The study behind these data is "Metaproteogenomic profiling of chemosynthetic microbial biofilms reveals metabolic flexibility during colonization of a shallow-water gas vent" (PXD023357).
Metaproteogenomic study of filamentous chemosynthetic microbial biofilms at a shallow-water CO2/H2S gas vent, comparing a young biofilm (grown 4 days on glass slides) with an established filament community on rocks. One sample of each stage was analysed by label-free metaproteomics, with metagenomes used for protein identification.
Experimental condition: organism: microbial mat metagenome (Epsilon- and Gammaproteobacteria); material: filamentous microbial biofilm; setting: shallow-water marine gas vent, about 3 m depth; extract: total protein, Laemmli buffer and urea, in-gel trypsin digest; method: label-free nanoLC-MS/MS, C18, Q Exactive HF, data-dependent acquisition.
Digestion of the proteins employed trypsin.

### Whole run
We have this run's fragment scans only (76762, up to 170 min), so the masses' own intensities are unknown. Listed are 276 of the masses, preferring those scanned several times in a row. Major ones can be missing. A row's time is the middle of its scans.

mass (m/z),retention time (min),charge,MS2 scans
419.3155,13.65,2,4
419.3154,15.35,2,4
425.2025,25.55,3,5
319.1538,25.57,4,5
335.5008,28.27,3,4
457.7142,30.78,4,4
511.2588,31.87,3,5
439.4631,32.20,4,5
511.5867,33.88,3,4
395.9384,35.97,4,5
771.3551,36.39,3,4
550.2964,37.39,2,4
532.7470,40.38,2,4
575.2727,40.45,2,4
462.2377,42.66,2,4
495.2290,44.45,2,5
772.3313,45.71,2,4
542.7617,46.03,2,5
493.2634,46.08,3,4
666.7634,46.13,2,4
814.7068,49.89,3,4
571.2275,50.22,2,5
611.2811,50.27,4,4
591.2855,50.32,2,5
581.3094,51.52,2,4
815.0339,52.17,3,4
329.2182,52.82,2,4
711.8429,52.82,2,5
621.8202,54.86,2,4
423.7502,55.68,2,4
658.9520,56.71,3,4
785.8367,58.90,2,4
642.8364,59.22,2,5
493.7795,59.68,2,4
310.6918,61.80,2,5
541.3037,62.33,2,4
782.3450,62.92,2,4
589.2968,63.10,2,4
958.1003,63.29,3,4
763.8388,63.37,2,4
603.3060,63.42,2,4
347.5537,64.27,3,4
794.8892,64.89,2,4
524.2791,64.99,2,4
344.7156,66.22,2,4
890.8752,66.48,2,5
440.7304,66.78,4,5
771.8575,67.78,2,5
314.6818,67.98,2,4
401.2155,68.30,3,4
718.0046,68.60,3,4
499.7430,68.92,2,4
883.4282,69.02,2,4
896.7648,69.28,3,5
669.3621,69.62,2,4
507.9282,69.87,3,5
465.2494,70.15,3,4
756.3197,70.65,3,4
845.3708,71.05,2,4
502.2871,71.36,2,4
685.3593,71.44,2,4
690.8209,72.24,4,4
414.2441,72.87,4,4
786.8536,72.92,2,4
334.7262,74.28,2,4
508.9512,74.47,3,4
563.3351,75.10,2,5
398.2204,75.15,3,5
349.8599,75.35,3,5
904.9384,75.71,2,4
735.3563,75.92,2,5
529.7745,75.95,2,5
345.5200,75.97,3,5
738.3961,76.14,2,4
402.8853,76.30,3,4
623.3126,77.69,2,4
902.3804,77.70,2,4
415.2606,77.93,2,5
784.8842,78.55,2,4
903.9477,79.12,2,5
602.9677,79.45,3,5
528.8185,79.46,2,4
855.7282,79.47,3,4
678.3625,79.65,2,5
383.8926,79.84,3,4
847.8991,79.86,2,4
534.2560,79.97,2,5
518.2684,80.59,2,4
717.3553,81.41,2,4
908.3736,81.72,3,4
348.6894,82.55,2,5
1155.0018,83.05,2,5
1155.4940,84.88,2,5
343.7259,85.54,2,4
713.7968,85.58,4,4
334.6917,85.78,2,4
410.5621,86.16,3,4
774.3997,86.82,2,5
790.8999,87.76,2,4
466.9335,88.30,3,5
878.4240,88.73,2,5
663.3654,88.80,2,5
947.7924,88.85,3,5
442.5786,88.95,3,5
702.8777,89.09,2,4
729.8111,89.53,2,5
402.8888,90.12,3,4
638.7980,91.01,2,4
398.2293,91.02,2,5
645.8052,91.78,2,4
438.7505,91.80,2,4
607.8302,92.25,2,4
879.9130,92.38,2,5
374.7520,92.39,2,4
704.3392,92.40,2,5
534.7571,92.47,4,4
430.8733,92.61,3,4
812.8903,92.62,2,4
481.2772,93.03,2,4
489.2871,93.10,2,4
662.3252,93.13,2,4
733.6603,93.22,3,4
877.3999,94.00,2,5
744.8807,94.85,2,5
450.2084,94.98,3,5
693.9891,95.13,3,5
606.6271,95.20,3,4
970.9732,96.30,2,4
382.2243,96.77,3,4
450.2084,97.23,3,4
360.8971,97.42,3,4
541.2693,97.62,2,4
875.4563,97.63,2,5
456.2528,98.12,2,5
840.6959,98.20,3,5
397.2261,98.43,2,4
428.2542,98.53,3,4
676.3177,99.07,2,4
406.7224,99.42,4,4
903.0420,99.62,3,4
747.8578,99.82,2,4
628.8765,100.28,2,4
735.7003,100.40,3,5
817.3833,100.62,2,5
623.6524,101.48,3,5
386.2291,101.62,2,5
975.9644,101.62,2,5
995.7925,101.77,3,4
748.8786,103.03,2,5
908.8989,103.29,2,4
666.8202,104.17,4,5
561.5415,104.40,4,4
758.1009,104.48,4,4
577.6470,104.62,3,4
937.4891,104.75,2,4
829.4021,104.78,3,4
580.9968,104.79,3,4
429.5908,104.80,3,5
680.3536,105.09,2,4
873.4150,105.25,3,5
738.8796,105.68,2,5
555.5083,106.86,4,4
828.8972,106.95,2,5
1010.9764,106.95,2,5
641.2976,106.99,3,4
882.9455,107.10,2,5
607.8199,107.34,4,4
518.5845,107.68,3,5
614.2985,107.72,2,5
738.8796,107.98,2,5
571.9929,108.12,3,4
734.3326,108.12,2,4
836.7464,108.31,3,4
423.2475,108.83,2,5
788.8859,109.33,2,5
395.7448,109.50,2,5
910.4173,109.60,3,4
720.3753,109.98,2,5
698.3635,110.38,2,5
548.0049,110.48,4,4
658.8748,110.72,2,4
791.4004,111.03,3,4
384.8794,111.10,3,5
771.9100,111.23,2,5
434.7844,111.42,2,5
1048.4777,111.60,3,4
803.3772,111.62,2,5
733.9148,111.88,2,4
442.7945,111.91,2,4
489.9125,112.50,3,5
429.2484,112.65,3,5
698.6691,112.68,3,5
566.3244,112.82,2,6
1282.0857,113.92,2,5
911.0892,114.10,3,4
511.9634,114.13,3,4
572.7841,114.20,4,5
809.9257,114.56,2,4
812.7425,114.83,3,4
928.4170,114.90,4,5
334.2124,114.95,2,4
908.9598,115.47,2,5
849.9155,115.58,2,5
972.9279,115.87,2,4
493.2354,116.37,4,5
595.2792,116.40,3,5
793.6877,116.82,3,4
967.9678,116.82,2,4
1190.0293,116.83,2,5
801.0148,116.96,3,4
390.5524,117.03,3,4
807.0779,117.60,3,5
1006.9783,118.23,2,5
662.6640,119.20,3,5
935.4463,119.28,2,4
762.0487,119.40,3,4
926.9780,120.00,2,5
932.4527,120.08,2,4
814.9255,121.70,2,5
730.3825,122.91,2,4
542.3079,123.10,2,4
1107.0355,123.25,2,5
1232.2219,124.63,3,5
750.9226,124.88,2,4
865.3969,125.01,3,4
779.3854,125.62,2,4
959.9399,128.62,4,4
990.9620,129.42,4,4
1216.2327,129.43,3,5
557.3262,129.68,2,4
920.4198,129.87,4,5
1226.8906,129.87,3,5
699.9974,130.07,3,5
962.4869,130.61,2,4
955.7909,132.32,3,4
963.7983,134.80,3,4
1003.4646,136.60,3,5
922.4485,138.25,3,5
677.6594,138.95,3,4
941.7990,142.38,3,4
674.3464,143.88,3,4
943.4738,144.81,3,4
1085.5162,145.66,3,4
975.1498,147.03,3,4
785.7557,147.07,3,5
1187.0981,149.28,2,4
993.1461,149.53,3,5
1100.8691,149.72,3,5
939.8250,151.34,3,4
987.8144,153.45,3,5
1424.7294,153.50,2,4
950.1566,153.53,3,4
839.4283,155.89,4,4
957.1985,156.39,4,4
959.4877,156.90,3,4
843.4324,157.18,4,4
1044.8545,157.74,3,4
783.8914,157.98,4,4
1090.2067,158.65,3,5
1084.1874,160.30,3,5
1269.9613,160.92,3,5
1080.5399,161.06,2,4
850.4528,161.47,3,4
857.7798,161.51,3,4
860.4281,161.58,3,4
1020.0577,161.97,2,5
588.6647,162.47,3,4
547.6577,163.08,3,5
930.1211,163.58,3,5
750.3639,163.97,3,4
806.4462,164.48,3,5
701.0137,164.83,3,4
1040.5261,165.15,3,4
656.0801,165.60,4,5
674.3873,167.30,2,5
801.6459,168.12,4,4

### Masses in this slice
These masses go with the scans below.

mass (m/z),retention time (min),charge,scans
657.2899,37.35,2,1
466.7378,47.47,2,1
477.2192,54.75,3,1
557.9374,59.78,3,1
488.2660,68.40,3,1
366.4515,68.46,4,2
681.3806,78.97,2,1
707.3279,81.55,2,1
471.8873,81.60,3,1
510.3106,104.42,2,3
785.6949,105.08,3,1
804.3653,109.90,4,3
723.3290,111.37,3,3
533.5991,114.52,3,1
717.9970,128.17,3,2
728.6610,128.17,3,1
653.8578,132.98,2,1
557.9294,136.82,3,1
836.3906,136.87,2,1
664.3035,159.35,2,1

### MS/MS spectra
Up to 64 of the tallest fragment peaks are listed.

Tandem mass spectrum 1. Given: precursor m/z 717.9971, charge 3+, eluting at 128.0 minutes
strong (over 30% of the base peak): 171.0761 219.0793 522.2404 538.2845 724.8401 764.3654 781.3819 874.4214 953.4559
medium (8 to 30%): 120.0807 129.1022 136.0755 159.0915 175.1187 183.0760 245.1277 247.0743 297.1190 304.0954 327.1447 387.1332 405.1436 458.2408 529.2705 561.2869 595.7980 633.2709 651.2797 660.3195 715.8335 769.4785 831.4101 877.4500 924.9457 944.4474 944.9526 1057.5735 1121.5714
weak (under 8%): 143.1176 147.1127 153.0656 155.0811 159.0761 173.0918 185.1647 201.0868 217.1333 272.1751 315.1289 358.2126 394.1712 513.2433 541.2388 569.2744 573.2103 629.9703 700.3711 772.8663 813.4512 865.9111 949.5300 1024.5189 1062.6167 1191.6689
Proposed peptide: DMGTWLEEDNIYRPQER - very high, 99%
Marked peaks:
136.0755: imm. Y
159.0761: internal GT
159.0915: imm. W
175.1187: y_1
219.0793: a_2
247.0743: b_2
304.0954: b_3
387.1332: b_4-H2O
405.1436: b_4
458.2408: internal GTWL
529.2705: y_4
538.2845: y_8²⁺
573.2103: b_5-H2O
595.7980: y_9²⁺
660.3195: y_10²⁺
715.8335: y_11-H2O²⁺
724.8401: y_11²⁺
772.8663: y_12-NH3²⁺
781.3819: y_12²⁺
831.4101: y_6-NH3
865.9111: y_13-NH3²⁺
874.4214: y_13²⁺
924.9457: y_14²⁺
944.4474: y_15-H2O²⁺
944.9526: y_15-H2O²⁺ 13C
953.4559: y_15²⁺

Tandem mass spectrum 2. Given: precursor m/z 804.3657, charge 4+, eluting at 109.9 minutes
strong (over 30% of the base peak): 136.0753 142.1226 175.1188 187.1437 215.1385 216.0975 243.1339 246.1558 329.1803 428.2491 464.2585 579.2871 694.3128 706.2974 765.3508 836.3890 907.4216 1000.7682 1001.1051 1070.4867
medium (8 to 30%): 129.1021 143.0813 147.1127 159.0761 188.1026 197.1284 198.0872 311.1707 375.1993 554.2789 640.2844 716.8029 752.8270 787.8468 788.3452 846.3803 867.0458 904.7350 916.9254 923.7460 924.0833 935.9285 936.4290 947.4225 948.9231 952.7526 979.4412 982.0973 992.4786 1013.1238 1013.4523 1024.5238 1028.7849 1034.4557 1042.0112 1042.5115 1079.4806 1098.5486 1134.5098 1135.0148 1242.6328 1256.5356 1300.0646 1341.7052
Proposed peptide: not identified

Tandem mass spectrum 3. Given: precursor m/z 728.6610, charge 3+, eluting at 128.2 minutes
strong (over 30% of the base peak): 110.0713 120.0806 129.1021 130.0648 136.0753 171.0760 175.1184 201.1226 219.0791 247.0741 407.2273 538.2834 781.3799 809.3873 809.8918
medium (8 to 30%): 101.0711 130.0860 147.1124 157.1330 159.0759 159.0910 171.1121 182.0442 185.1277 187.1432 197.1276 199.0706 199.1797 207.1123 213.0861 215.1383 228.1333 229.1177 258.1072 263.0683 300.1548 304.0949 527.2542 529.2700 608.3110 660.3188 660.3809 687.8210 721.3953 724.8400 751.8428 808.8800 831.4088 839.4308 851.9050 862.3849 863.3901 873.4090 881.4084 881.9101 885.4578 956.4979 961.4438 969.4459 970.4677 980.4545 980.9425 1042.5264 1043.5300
Compared with scan 1, this peptide measures about 31.99 Da heavier. The peaks in common include that scan's b_2, b_3, y_1, y_4, y_8²⁺, y_10²⁺, y_11²⁺ and y_12²⁺. Moved by the same mass, divided by the ion's charge: that scan's y_15²⁺ to 969.4459.
Proposed peptide: DMGTW[+31.9898]LEEDNIYRPQER - high, 85% / anything else - very low, 15%
Marked peaks:
101.0711: imm. Q
136.0753: imm. Y
159.0910: imm. W
175.1184: y_1
219.0791: a_2
247.0741: b_2
304.0949: b_3
529.2700: y_4
538.2834: y_8²⁺
660.3188: y_10²⁺
724.8400: y_11²⁺
781.3799: y_12²⁺
831.4088: y_6-NH3
881.4084: y_13-H2O²⁺
881.9101: y_13-H2O²⁺ 13C
969.4459: y_15²⁺

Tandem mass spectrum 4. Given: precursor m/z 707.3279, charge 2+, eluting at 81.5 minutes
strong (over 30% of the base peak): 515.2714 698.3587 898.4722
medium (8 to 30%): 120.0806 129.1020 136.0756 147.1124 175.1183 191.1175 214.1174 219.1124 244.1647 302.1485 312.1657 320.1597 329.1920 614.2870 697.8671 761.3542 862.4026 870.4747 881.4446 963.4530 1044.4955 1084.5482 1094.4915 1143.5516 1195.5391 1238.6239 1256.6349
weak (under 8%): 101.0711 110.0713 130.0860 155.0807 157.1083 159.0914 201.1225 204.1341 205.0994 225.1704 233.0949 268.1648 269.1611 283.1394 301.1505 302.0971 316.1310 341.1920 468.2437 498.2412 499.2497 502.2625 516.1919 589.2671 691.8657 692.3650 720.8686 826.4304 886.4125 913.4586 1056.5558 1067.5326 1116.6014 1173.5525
Proposed peptide: AFTMTTFGESHGK - very high, 99%
Marked peaks:
110.0713: imm. H
120.0806: imm. F
129.1020: y_1-H2O
130.0860: y_1-NH3
147.1124: y_1
191.1175: a_2
204.1341: y_2
219.1124: b_2
302.1485: b_3-H2O
320.1597: b_3
341.1920: y_3
589.2671: y_11-H2O²⁺
614.2870: y_6
761.3542: y_7
862.4026: y_8
963.4530: y_9
1094.4915: y_10
1195.5391: y_11

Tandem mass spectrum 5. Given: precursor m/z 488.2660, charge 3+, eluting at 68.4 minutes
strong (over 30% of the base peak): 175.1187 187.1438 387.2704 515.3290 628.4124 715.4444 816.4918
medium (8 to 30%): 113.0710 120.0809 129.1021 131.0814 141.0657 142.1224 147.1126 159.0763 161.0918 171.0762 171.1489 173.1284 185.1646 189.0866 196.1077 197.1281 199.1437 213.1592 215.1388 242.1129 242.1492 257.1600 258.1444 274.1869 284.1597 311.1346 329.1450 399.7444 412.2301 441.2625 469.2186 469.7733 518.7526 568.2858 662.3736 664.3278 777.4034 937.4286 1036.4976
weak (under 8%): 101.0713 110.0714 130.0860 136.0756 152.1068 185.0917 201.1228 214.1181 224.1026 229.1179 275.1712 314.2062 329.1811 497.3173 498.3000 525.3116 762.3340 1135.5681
Proposed peptide: ITIVVC[+57.0215]DHIHQK - very high, 99%
Marked peaks:
101.0713: imm. Q
110.0714: imm. H
129.1021: y_1-H2O
130.0860: y_1-NH3
147.1126: y_1
187.1438: a_2
197.1281: b_2-H2O
215.1388: b_2
257.1600: y_2-H2O
258.1444: y_2-NH3
275.1712: y_2
314.2062: internal TIV
412.2301: y_3
469.2186: y_7²⁺
518.7526: y_8²⁺
525.3116: y_4
568.2858: y_9²⁺
662.3736: y_5
777.4034: y_6
937.4286: y_7
1036.4976: y_8
1135.5681: y_9

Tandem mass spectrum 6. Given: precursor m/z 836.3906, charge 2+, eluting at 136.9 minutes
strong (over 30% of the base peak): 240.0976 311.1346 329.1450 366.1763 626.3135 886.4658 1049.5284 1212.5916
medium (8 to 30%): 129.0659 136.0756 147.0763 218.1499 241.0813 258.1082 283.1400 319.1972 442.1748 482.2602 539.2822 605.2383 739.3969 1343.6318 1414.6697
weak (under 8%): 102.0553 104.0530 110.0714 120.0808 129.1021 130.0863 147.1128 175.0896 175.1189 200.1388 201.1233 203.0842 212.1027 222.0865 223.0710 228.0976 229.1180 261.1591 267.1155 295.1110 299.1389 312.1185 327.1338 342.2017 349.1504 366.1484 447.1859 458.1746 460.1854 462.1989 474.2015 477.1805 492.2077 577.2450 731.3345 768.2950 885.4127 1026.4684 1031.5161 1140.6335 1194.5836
Proposed peptide: EQAMYYFLSGYTAK - very high, 99%
Marked peaks:
102.0553: a_1
104.0530: imm. M
120.0808: imm. F
129.1021: y_1-H2O
130.0863: y_1-NH3
136.0756: imm. Y
147.1128: y_1
175.0896: internal AM-CO
200.1388: y_2-H2O
201.1233: y_2-NH3
203.0842: internal AM
218.1499: y_2
240.0976: b_2-H2O
241.0813: b_2-NH3
258.1082: b_2
261.1591: internal FL
267.1155: internal MY-CO
295.1110: internal MY
299.1389: internal YY-CO
311.1346: b_3-H2O
312.1185: b_3-NH3
319.1972: y_3
327.1338: internal YY
329.1450: b_3
366.1484: internal AMY
442.1748: b_4-H2O
458.1746: internal MYY
460.1854: b_4
474.2015: internal YYF
482.2602: y_4
539.2822: y_5
605.2383: b_5-H2O
626.3135: y_6
739.3969: y_7
768.2950: b_6-H2O
886.4658: y_8
1031.5161: y_9-H2O
1049.5284: y_9
1194.5836: y_10-H2O
1212.5916: y_10
1343.6318: y_11
1414.6697: y_12

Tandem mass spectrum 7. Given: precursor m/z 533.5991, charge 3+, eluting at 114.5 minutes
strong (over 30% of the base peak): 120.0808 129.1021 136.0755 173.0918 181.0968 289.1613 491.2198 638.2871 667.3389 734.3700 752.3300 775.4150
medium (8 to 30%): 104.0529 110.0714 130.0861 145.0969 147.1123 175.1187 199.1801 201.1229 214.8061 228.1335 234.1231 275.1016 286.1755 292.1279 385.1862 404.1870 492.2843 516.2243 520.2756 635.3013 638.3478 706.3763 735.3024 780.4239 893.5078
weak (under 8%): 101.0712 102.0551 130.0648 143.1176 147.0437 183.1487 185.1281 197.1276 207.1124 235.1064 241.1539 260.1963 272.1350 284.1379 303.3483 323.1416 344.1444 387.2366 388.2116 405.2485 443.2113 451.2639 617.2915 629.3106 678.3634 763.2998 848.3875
Proposed peptide: KYIDDVLNFSDNR - very high, 99%
Marked peaks:
120.0808: imm. F
136.0755: imm. Y
175.1187: y_1
207.1124: internal FS-CO
228.1335: internal LN
235.1064: internal FS
272.1350: y_2-NH3
289.1613: y_2
344.1444: internal IDD
387.2366: b_3-H2O
404.1870: y_3
405.2485: b_3
443.2113: internal IDDV
491.2198: y_4
492.2843: a_4
520.2756: b_4
617.2915: b_5-H2O
635.3013: b_5
638.2871: y_5
706.3763: a_6
734.3700: b_6
735.3024: y_6-NH3
752.3300: y_6
848.3875: y_7-NH3

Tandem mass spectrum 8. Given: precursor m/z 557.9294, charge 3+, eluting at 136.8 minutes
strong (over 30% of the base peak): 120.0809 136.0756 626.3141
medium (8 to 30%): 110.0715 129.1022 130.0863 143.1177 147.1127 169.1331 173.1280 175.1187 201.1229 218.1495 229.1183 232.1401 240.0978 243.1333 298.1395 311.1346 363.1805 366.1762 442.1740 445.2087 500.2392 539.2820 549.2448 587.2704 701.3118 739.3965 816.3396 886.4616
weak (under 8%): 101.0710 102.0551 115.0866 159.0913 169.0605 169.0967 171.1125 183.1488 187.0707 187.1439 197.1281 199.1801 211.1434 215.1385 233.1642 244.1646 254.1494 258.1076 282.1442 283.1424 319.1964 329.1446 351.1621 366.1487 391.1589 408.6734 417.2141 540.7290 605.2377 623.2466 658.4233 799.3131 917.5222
Same neutral mass as scan 6, in a different charge state and at about the same time. Shared peaks include scan 6's b_3, y_1, y_2, y_3, y_5, y_6, y_7 and y_8.
Proposed peptide: EQAMYYFLSGYTAK - very high, 99%
Marked peaks:
101.0710: imm. Q
102.0551: a_1
120.0809: imm. F
129.1022: y_1-H2O
130.0863: y_1-NH3
136.0756: imm. Y
147.1127: y_1
201.1229: y_2-NH3
218.1495: y_2
240.0978: b_2-H2O
258.1076: b_2
311.1346: b_3-H2O
319.1964: y_3
329.1446: b_3
366.1487: internal AMY
442.1740: b_4-H2O
539.2820: y_5
605.2377: b_5-H2O
623.2466: b_5
626.3141: y_6
739.3965: y_7
886.4616: y_8

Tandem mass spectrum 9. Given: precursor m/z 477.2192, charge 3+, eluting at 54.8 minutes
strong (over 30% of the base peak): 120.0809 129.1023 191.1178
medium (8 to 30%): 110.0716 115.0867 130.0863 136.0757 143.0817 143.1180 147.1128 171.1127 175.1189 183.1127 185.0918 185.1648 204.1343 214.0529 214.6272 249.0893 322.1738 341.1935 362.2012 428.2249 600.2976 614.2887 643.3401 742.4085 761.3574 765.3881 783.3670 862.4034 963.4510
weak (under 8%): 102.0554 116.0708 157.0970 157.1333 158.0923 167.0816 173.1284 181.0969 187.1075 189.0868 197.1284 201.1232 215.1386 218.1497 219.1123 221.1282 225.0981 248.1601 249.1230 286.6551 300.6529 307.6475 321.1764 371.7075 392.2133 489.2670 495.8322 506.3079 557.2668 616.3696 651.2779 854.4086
Against scan 4, the neutral mass is about 15.99 Da heavier. Shared peaks include scan 4's b_2, y_1, y_2, y_3, y_6, y_7, y_8 and y_9.
Proposed peptide: AFTM[+15.9949]TTFGESHGK - very high, 99%
Marked peaks:
102.0554: imm. E
110.0716: imm. H
120.0809: imm. F
129.1023: y_1-H2O
130.0863: y_1-NH3
147.1128: y_1
187.1075: y_2-NH3
191.1178: a_2
204.1343: y_2
219.1123: b_2
221.1282: internal FT-CO
225.0981: internal SH
249.0893: internal TM[+15.9949]
249.1230: internal FT
307.6475: y_6²⁺
341.1935: y_3
428.2249: y_4
557.2668: y_5
614.2887: y_6
651.2779: b_6-H2O
761.3574: y_7
862.4034: y_8
963.4510: y_9

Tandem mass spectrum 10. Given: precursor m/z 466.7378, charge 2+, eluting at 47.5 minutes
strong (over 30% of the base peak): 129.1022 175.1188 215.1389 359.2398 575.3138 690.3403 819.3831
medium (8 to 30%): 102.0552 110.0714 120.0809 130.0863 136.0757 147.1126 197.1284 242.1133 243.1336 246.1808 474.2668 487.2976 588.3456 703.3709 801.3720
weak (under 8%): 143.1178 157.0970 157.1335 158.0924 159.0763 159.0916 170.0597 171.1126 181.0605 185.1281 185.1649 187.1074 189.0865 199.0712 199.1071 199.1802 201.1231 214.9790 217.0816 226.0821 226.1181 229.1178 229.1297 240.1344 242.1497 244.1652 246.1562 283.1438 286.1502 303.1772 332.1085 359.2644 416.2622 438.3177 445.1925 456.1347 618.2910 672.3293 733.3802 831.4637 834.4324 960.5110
Proposed peptide: IEDTDLAR - very high, 99%
Marked peaks:
102.0552: imm. E
157.1335: internal LA-CO
158.0924: y_1-NH3
175.1188: y_1
185.1281: internal LA
189.0865: internal DT-CO
199.0712: internal DT-H2O
201.1231: internal DL-CO
215.1389: a_2
217.0816: internal DT
229.1178: internal DL
229.1297: y_2-NH3
243.1336: b_2
246.1562: y_2
332.1085: internal DTD
359.2398: y_3
445.1925: internal DTDL
474.2668: y_4
575.3138: y_5
672.3293: y_6-H2O
690.3403: y_6
801.3720: y_7-H2O
819.3831: y_7

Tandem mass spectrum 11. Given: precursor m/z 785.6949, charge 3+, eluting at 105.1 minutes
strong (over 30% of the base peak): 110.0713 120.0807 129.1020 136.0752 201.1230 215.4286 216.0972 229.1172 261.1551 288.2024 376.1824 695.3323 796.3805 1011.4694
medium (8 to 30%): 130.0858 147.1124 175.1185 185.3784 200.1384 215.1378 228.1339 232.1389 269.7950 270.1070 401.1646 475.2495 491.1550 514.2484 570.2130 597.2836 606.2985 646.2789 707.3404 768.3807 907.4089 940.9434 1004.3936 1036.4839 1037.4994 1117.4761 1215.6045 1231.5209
Proposed peptide: VEGDITC[+57.0215]NDLNISQTGYVS[+27.9949]NK - high, 90%
Marked peaks:
129.1020: y_1-H2O
130.0858: y_1-NH3
136.0752: imm. Y
147.1124: y_1
200.1384: internal LN-CO
201.1230: a_2
215.1378: internal IT
216.0972: internal SQ
228.1339: internal LN
229.1172: b_2
261.1551: y_2
376.1824: y_3
401.1646: b_4
475.2495: y_4
491.1550: internal TC[+57.0215]ND
514.2484: b_5
597.2836: b_6-H2O
695.3323: y_6
796.3805: y_7
907.4089: y_8-NH3
1004.3936: b_9
1011.4694: y_9
1117.4761: b_10
1231.5209: b_11

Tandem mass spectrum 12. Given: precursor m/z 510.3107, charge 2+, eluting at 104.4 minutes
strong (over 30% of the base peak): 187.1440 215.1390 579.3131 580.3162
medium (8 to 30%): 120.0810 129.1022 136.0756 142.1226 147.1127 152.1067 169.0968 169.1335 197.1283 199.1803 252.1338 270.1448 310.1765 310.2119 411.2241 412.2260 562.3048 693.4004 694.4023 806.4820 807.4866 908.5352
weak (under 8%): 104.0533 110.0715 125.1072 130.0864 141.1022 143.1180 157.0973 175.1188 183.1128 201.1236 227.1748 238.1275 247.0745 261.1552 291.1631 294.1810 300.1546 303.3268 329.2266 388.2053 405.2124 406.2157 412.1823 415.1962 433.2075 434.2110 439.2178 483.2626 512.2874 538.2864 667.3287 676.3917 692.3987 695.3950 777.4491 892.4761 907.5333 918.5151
Proposed peptide: LTIIPATYK - very high, 99%
Marked peaks:
129.1022: y_1-H2O
130.0864: y_1-NH3
136.0756: imm. Y
147.1127: y_1
187.1440: a_2
197.1283: b_2-H2O
215.1390: b_2
252.1338: internal PAT-H2O
270.1448: internal PAT
310.1765: y_2
310.2119: b_3-H2O
411.2241: y_3
433.2075: internal PATY
579.3131: y_5
692.3987: y_6

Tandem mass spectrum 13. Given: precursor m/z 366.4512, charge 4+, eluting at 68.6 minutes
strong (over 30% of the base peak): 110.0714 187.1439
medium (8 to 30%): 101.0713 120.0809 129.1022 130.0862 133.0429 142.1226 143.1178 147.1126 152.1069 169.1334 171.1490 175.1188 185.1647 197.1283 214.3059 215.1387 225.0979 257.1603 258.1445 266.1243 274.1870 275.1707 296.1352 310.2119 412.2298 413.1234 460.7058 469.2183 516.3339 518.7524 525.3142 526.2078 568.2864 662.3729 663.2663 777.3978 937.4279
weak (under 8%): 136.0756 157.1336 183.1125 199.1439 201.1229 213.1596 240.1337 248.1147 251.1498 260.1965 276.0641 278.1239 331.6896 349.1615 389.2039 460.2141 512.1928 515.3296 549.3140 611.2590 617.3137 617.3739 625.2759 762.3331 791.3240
Same neutral mass as scan 5, in a different charge state and at about the same time. The peaks in common include scan 5's y_3, y_4, y_5, y_6, y_7, y_7²⁺, y_8²⁺ and y_9²⁺.
Proposed peptide: ITIVVC[+57.0215]DHIHQK - very high, 99%
Marked peaks:
101.0713: imm. Q
110.0714: imm. H
129.1022: y_1-H2O
130.0862: y_1-NH3
133.0429: imm. C(cam)
147.1126: y_1
171.1490: internal VV-CO
185.1647: internal IV-CO
187.1439: a_2
197.1283: b_2-H2O
199.1439: internal VV
213.1596: internal IV
215.1387: b_2
251.1498: internal HI
257.1603: y_2-H2O
258.1445: y_2-NH3
266.1243: internal HQ
275.1707: y_2
276.0641: internal C[+57.0215]D
310.2119: b_3-H2O
331.6896: y_5²⁺
389.2039: y_6²⁺
412.2298: y_3
413.1234: internal C[+57.0215]DH
460.2141: y_7-H2O²⁺
460.7058: y_7-NH3²⁺
469.2183: y_7²⁺
512.1928: internal VC[+57.0215]DH
518.7524: y_8²⁺
525.3142: y_4
526.2078: internal C[+57.0215]DHI
568.2864: y_9²⁺
662.3729: y_5
777.3978: y_6
937.4279: y_7

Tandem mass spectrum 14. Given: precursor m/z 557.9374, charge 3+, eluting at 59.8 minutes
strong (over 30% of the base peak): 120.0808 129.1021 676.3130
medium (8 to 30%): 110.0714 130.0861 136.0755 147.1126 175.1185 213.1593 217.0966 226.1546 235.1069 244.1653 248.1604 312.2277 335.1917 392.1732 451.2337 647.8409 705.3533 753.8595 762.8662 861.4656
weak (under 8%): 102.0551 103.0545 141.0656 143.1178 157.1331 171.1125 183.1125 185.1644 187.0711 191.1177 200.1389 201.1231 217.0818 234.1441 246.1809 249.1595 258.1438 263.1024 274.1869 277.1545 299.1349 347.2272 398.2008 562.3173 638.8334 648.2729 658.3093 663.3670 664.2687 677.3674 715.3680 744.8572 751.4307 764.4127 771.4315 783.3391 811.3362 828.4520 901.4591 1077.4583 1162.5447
Proposed peptide: FDDNRYPTTNISTK - very high, 99%
Marked peaks:
120.0808: imm. F
129.1021: y_1-H2O
130.0861: y_1-NH3
136.0755: imm. Y
147.1126: y_1
183.1125: internal IS-H2O
201.1231: internal IS
235.1069: a_2
248.1604: y_2
263.1024: b_2
335.1917: y_3
562.3173: y_5
638.8334: y_11-H2O²⁺
647.8409: y_11²⁺
648.2729: b_5
663.3670: y_6
705.3533: y_12²⁺
753.8595: y_13-H2O²⁺
762.8662: y_13²⁺
764.4127: y_7
783.3391: a_6
811.3362: b_6
861.4656: y_8

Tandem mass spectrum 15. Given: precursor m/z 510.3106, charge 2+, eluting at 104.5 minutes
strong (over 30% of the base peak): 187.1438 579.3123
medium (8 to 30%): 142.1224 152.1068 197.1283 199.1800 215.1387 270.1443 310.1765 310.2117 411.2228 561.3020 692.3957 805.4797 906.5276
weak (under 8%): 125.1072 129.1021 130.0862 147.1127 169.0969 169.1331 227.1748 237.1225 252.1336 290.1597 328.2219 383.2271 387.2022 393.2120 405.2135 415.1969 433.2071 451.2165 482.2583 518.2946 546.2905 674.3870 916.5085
The same precursor as scan 12 and at about the same time. Shared peaks include that scan's b_2, y_1, y_2, y_3, y_5 and y_6.
Proposed peptide: LTIIPATYK - very high, 99%
Marked peaks:
129.1021: y_1-H2O
130.0862: y_1-NH3
147.1127: y_1
169.0969: internal PA
187.1438: a_2
197.1283: b_2-H2O
199.1800: internal II-CO
215.1387: b_2
227.1748: internal II
252.1336: internal PAT-H2O
270.1443: internal PAT
290.1597: y_5²⁺
310.1765: y_2
310.2117: b_3-H2O
328.2219: b_3
383.2271: internal IPAT
393.2120: y_3-H2O
411.2228: y_3
433.2071: internal PATY
482.2583: y_4
561.3020: y_5-H2O
579.3123: y_5
674.3870: y_6-H2O
692.3957: y_6
805.4797: y_7
906.5276: y_8

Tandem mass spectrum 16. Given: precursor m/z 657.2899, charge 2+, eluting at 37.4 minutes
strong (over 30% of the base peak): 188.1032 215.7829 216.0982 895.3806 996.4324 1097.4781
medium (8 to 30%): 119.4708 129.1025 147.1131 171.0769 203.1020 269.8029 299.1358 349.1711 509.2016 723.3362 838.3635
Proposed peptide: NTTTGDTLC[+57.0215]SDK selected as M+1 - very high, 99%
Marked peaks:
129.1025: y_1-H2O
147.1131: y_1
188.1032: a_2
203.1020: internal TT
216.0982: b_2
299.1358: b_3-H2O
349.1711: y_3
509.2016: y_4
723.3362: y_6
838.3635: y_7
895.3806: y_8
996.4324: y_9
1097.4781: y_10

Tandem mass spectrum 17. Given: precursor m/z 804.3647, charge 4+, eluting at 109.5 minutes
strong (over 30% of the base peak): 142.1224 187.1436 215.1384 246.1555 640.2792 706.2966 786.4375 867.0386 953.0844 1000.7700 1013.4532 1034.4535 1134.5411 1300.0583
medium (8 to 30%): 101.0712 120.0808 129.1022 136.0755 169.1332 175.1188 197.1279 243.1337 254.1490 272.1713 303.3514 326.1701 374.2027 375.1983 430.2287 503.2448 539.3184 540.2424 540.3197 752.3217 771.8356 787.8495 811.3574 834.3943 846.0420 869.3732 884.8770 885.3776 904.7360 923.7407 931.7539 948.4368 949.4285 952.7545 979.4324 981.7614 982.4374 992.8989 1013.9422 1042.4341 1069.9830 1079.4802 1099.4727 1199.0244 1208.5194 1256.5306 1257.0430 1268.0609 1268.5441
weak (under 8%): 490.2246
Proposed peptide: unknown

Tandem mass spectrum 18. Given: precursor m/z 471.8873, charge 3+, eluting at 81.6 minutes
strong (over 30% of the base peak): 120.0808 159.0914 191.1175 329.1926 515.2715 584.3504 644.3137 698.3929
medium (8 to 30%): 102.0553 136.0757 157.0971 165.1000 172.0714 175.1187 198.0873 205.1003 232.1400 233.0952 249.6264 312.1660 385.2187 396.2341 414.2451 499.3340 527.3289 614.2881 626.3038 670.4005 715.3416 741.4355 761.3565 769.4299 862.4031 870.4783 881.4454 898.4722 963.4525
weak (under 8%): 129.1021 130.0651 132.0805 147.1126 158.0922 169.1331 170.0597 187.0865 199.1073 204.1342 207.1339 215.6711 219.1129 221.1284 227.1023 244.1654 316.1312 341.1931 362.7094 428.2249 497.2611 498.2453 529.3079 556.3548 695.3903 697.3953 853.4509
Same neutral mass as scan 4, at another charge and at about the same time. The peaks in common include scan 4's b_2, y_1, y_2, y_3, y_6, y_7, y_8 and y_9.
Proposed peptide: AFTMTTFGESHGK - very high, 99%
Marked peaks:
102.0553: imm. E
120.0808: imm. F
129.1021: y_1-H2O
147.1126: y_1
191.1175: a_2
204.1342: y_2
219.1129: b_2
341.1931: y_3
428.2249: y_4
614.2881: y_6
761.3565: y_7
862.4031: y_8
963.4525: y_9
Looks chimeric with: RIGSIGNAEWPGR, charge 3, m/z 471.58; its peaks: y_1 175.1187, y_2 232.1400, y_3 329.1926, b_4 414.2451, y_4 515.2715, b_5 527.3289, b_6 584.3504, y_5 644.3137, b_7 698.3929, b_8 769.4299, b_9 898.4722

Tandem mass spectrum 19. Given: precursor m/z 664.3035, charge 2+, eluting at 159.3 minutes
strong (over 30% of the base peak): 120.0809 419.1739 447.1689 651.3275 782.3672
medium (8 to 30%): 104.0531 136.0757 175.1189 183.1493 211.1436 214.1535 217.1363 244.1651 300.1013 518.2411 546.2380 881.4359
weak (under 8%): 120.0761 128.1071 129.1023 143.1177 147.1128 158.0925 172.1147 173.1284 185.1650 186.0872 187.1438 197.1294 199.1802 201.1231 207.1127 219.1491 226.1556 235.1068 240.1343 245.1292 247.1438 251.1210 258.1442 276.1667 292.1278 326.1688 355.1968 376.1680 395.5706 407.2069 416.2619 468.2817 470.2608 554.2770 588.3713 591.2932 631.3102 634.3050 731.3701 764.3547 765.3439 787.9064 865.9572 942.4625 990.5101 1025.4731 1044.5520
Proposed peptide: [-17.0265]-QGMFVMPFMTR - very high, 99%
Marked peaks:
104.0531: imm. M
120.0809: imm. F
158.0925: y_1-NH3
175.1189: y_1
219.1491: internal FV-CO
245.1292: internal PF
247.1438: internal FV
276.1667: y_2
300.1013: b_3
326.1688: y_5²⁺
376.1680: internal MPF
407.2069: y_3
419.1739: a_4
447.1689: b_4
518.2411: a_5
546.2380: b_5
554.2770: y_4
634.3050: y_5-NH3
651.3275: y_5
764.3547: y_6-H2O
765.3439: y_6-NH3
782.3672: y_6
881.4359: y_7

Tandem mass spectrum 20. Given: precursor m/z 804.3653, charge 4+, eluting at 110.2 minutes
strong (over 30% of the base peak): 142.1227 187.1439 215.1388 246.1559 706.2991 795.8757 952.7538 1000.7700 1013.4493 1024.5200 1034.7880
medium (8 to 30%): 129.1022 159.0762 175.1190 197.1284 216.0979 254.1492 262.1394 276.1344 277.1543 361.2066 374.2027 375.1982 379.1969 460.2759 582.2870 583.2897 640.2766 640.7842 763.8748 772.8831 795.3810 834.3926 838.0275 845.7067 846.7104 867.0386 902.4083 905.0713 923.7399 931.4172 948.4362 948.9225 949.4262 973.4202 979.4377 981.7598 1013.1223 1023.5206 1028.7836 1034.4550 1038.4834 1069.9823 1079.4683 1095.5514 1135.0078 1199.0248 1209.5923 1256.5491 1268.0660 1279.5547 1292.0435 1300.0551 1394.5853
Proposed peptide: unknown

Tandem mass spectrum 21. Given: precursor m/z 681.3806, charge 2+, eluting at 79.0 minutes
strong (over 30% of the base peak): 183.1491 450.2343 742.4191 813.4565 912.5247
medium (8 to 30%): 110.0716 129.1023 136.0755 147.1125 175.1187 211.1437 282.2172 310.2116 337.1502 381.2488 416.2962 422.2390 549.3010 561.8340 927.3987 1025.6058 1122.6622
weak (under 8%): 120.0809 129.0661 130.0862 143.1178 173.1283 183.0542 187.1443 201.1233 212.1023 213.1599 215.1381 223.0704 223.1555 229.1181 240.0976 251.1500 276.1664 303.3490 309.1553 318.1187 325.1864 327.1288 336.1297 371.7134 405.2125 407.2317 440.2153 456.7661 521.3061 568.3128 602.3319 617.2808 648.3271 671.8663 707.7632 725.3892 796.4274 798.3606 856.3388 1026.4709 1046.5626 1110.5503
Proposed peptide: [-17.0265]-QQPIVAPNDIKR - very high, 99%
Marked peaks:
175.1187: y_1
183.1491: internal PI-CO
201.1233: internal DI-CO
211.1437: internal PI
212.1023: a_2
213.1599: internal IV
223.0704: b_2-NH3
229.1181: internal DI
240.0976: b_2
309.1553: a_3
310.2116: internal PIV
327.1288: internal PND
337.1502: b_3
371.7134: y_6²⁺
381.2488: internal PIVA
407.2317: y_7²⁺
416.2962: y_3
422.2390: a_4
440.2153: internal PNDI
450.2343: b_4
456.7661: y_8²⁺
521.3061: a_5
549.3010: b_5
561.8340: y_10²⁺
602.3319: b_6-H2O
725.3892: y_6-NH3
742.4191: y_6
796.4274: y_7-NH3
813.4565: y_7
912.5247: y_8
1025.6058: y_9
1122.6622: y_10

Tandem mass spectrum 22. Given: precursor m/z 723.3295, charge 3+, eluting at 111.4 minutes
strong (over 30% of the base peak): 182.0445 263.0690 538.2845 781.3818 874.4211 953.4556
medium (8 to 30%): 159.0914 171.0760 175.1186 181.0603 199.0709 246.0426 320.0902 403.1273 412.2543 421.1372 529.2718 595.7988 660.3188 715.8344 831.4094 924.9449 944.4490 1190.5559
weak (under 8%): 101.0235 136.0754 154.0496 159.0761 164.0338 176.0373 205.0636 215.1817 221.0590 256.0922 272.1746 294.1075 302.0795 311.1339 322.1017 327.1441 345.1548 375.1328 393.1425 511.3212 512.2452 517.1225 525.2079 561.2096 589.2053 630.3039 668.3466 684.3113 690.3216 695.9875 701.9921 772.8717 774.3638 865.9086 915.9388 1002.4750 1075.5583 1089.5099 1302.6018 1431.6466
Against scan 1, this peptide measures about 16.00 Da heavier. Recurring here: scan 1's y_4, y_8²⁺, y_9²⁺, y_10²⁺, y_12²⁺, y_13²⁺, y_14²⁺ and y_15²⁺. Moved by the same mass: that scan's b_2 to 263.0690, b_3 to 320.0902, b_4 to 421.1372.
Proposed peptide: DM[+15.9949]GTWLEEDNIYRPQER - very high, 99%
Marked peaks:
136.0754: imm. Y
159.0761: internal GT
159.0914: imm. W
175.1186: y_1
199.0709: b_2-CH4SO
205.0636: internal M[+15.9949]G
256.0922: b_3-CH4SO
263.0690: b_2
302.0795: b_3-H2O
320.0902: b_3
327.1441: internal GTW-H2O
345.1548: internal GTW
393.1425: a_4
403.1273: b_4-H2O
421.1372: b_4
512.2452: y_4-NH3
529.2718: y_4
538.2845: y_8²⁺
589.2053: b_5-H2O
595.7988: y_9²⁺
660.3188: y_10²⁺
668.3466: y_5-NH3
701.9921: precursor-CH4SO³⁺
715.8344: y_11-H2O²⁺
772.8717: y_12-NH3²⁺
781.3818: y_12²⁺
831.4094: y_6-NH3
865.9086: y_13-NH3²⁺
874.4211: y_13²⁺
915.9388: y_14-H2O²⁺
924.9449: y_14²⁺
944.4490: y_15-H2O²⁺
953.4556: y_15²⁺
1075.5583: y_8
1302.6018: y_10-NH3
1431.6466: y_11-NH3

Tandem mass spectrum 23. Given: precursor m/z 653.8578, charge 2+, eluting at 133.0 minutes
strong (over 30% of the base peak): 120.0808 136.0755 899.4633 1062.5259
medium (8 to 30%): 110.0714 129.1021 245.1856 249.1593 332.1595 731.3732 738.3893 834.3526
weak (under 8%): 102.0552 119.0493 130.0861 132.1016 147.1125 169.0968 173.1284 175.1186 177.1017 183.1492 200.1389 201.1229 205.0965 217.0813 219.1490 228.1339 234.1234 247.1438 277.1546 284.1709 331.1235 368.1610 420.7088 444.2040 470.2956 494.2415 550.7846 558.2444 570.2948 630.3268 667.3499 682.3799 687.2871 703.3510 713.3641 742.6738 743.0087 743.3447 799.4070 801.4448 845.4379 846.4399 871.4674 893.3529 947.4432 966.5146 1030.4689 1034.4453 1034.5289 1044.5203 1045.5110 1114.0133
Proposed peptide: KVELC[+57.0215]TPAYIL - very high, 99%
Marked peaks:
102.0552: imm. E
132.1016: y_1
136.0755: imm. Y
169.0968: internal PA
245.1856: y_2
249.1593: internal YI-CO
277.1546: internal YI
332.1595: internal PAY
470.2956: b_4
630.3268: b_5
713.3641: b_6-H2O
731.3732: b_6
871.4674: a_8
899.4633: b_8
1034.5289: a_9
1044.5203: b_9-H2O
1062.5259: b_9

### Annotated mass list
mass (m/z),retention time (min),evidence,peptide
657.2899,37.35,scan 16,NTTTGDTLC[+57.0215]SDK selected as M+1
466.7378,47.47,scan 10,IEDTDLAR
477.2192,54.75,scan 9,AFTM[+15.9949]TTFGESHGK
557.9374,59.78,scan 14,FDDNRYPTTNISTK
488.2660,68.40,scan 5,ITIVVC[+57.0215]DHIHQK
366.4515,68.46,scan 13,ITIVVC[+57.0215]DHIHQK
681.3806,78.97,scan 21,[-17.0265]-QQPIVAPNDIKR
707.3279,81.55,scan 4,AFTMTTFGESHGK
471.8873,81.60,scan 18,AFTMTTFGESHGK
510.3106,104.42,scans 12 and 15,LTIIPATYK
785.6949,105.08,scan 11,VEGDITC[+57.0215]NDLNISQTGYVS[+27.9949]NK
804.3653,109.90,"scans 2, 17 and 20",unknown
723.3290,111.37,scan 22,DM[+15.9949]GTWLEEDNIYRPQER
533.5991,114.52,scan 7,KYIDDVLNFSDNR
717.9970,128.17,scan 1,DMGTWLEEDNIYRPQER
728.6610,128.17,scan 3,DMGTW[+31.9898]LEEDNIYRPQER
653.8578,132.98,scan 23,KVELC[+57.0215]TPAYIL
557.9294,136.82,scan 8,EQAMYYFLSGYTAK
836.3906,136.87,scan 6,EQAMYYFLSGYTAK
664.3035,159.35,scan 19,[-17.0265]-QGMFVMPFMTR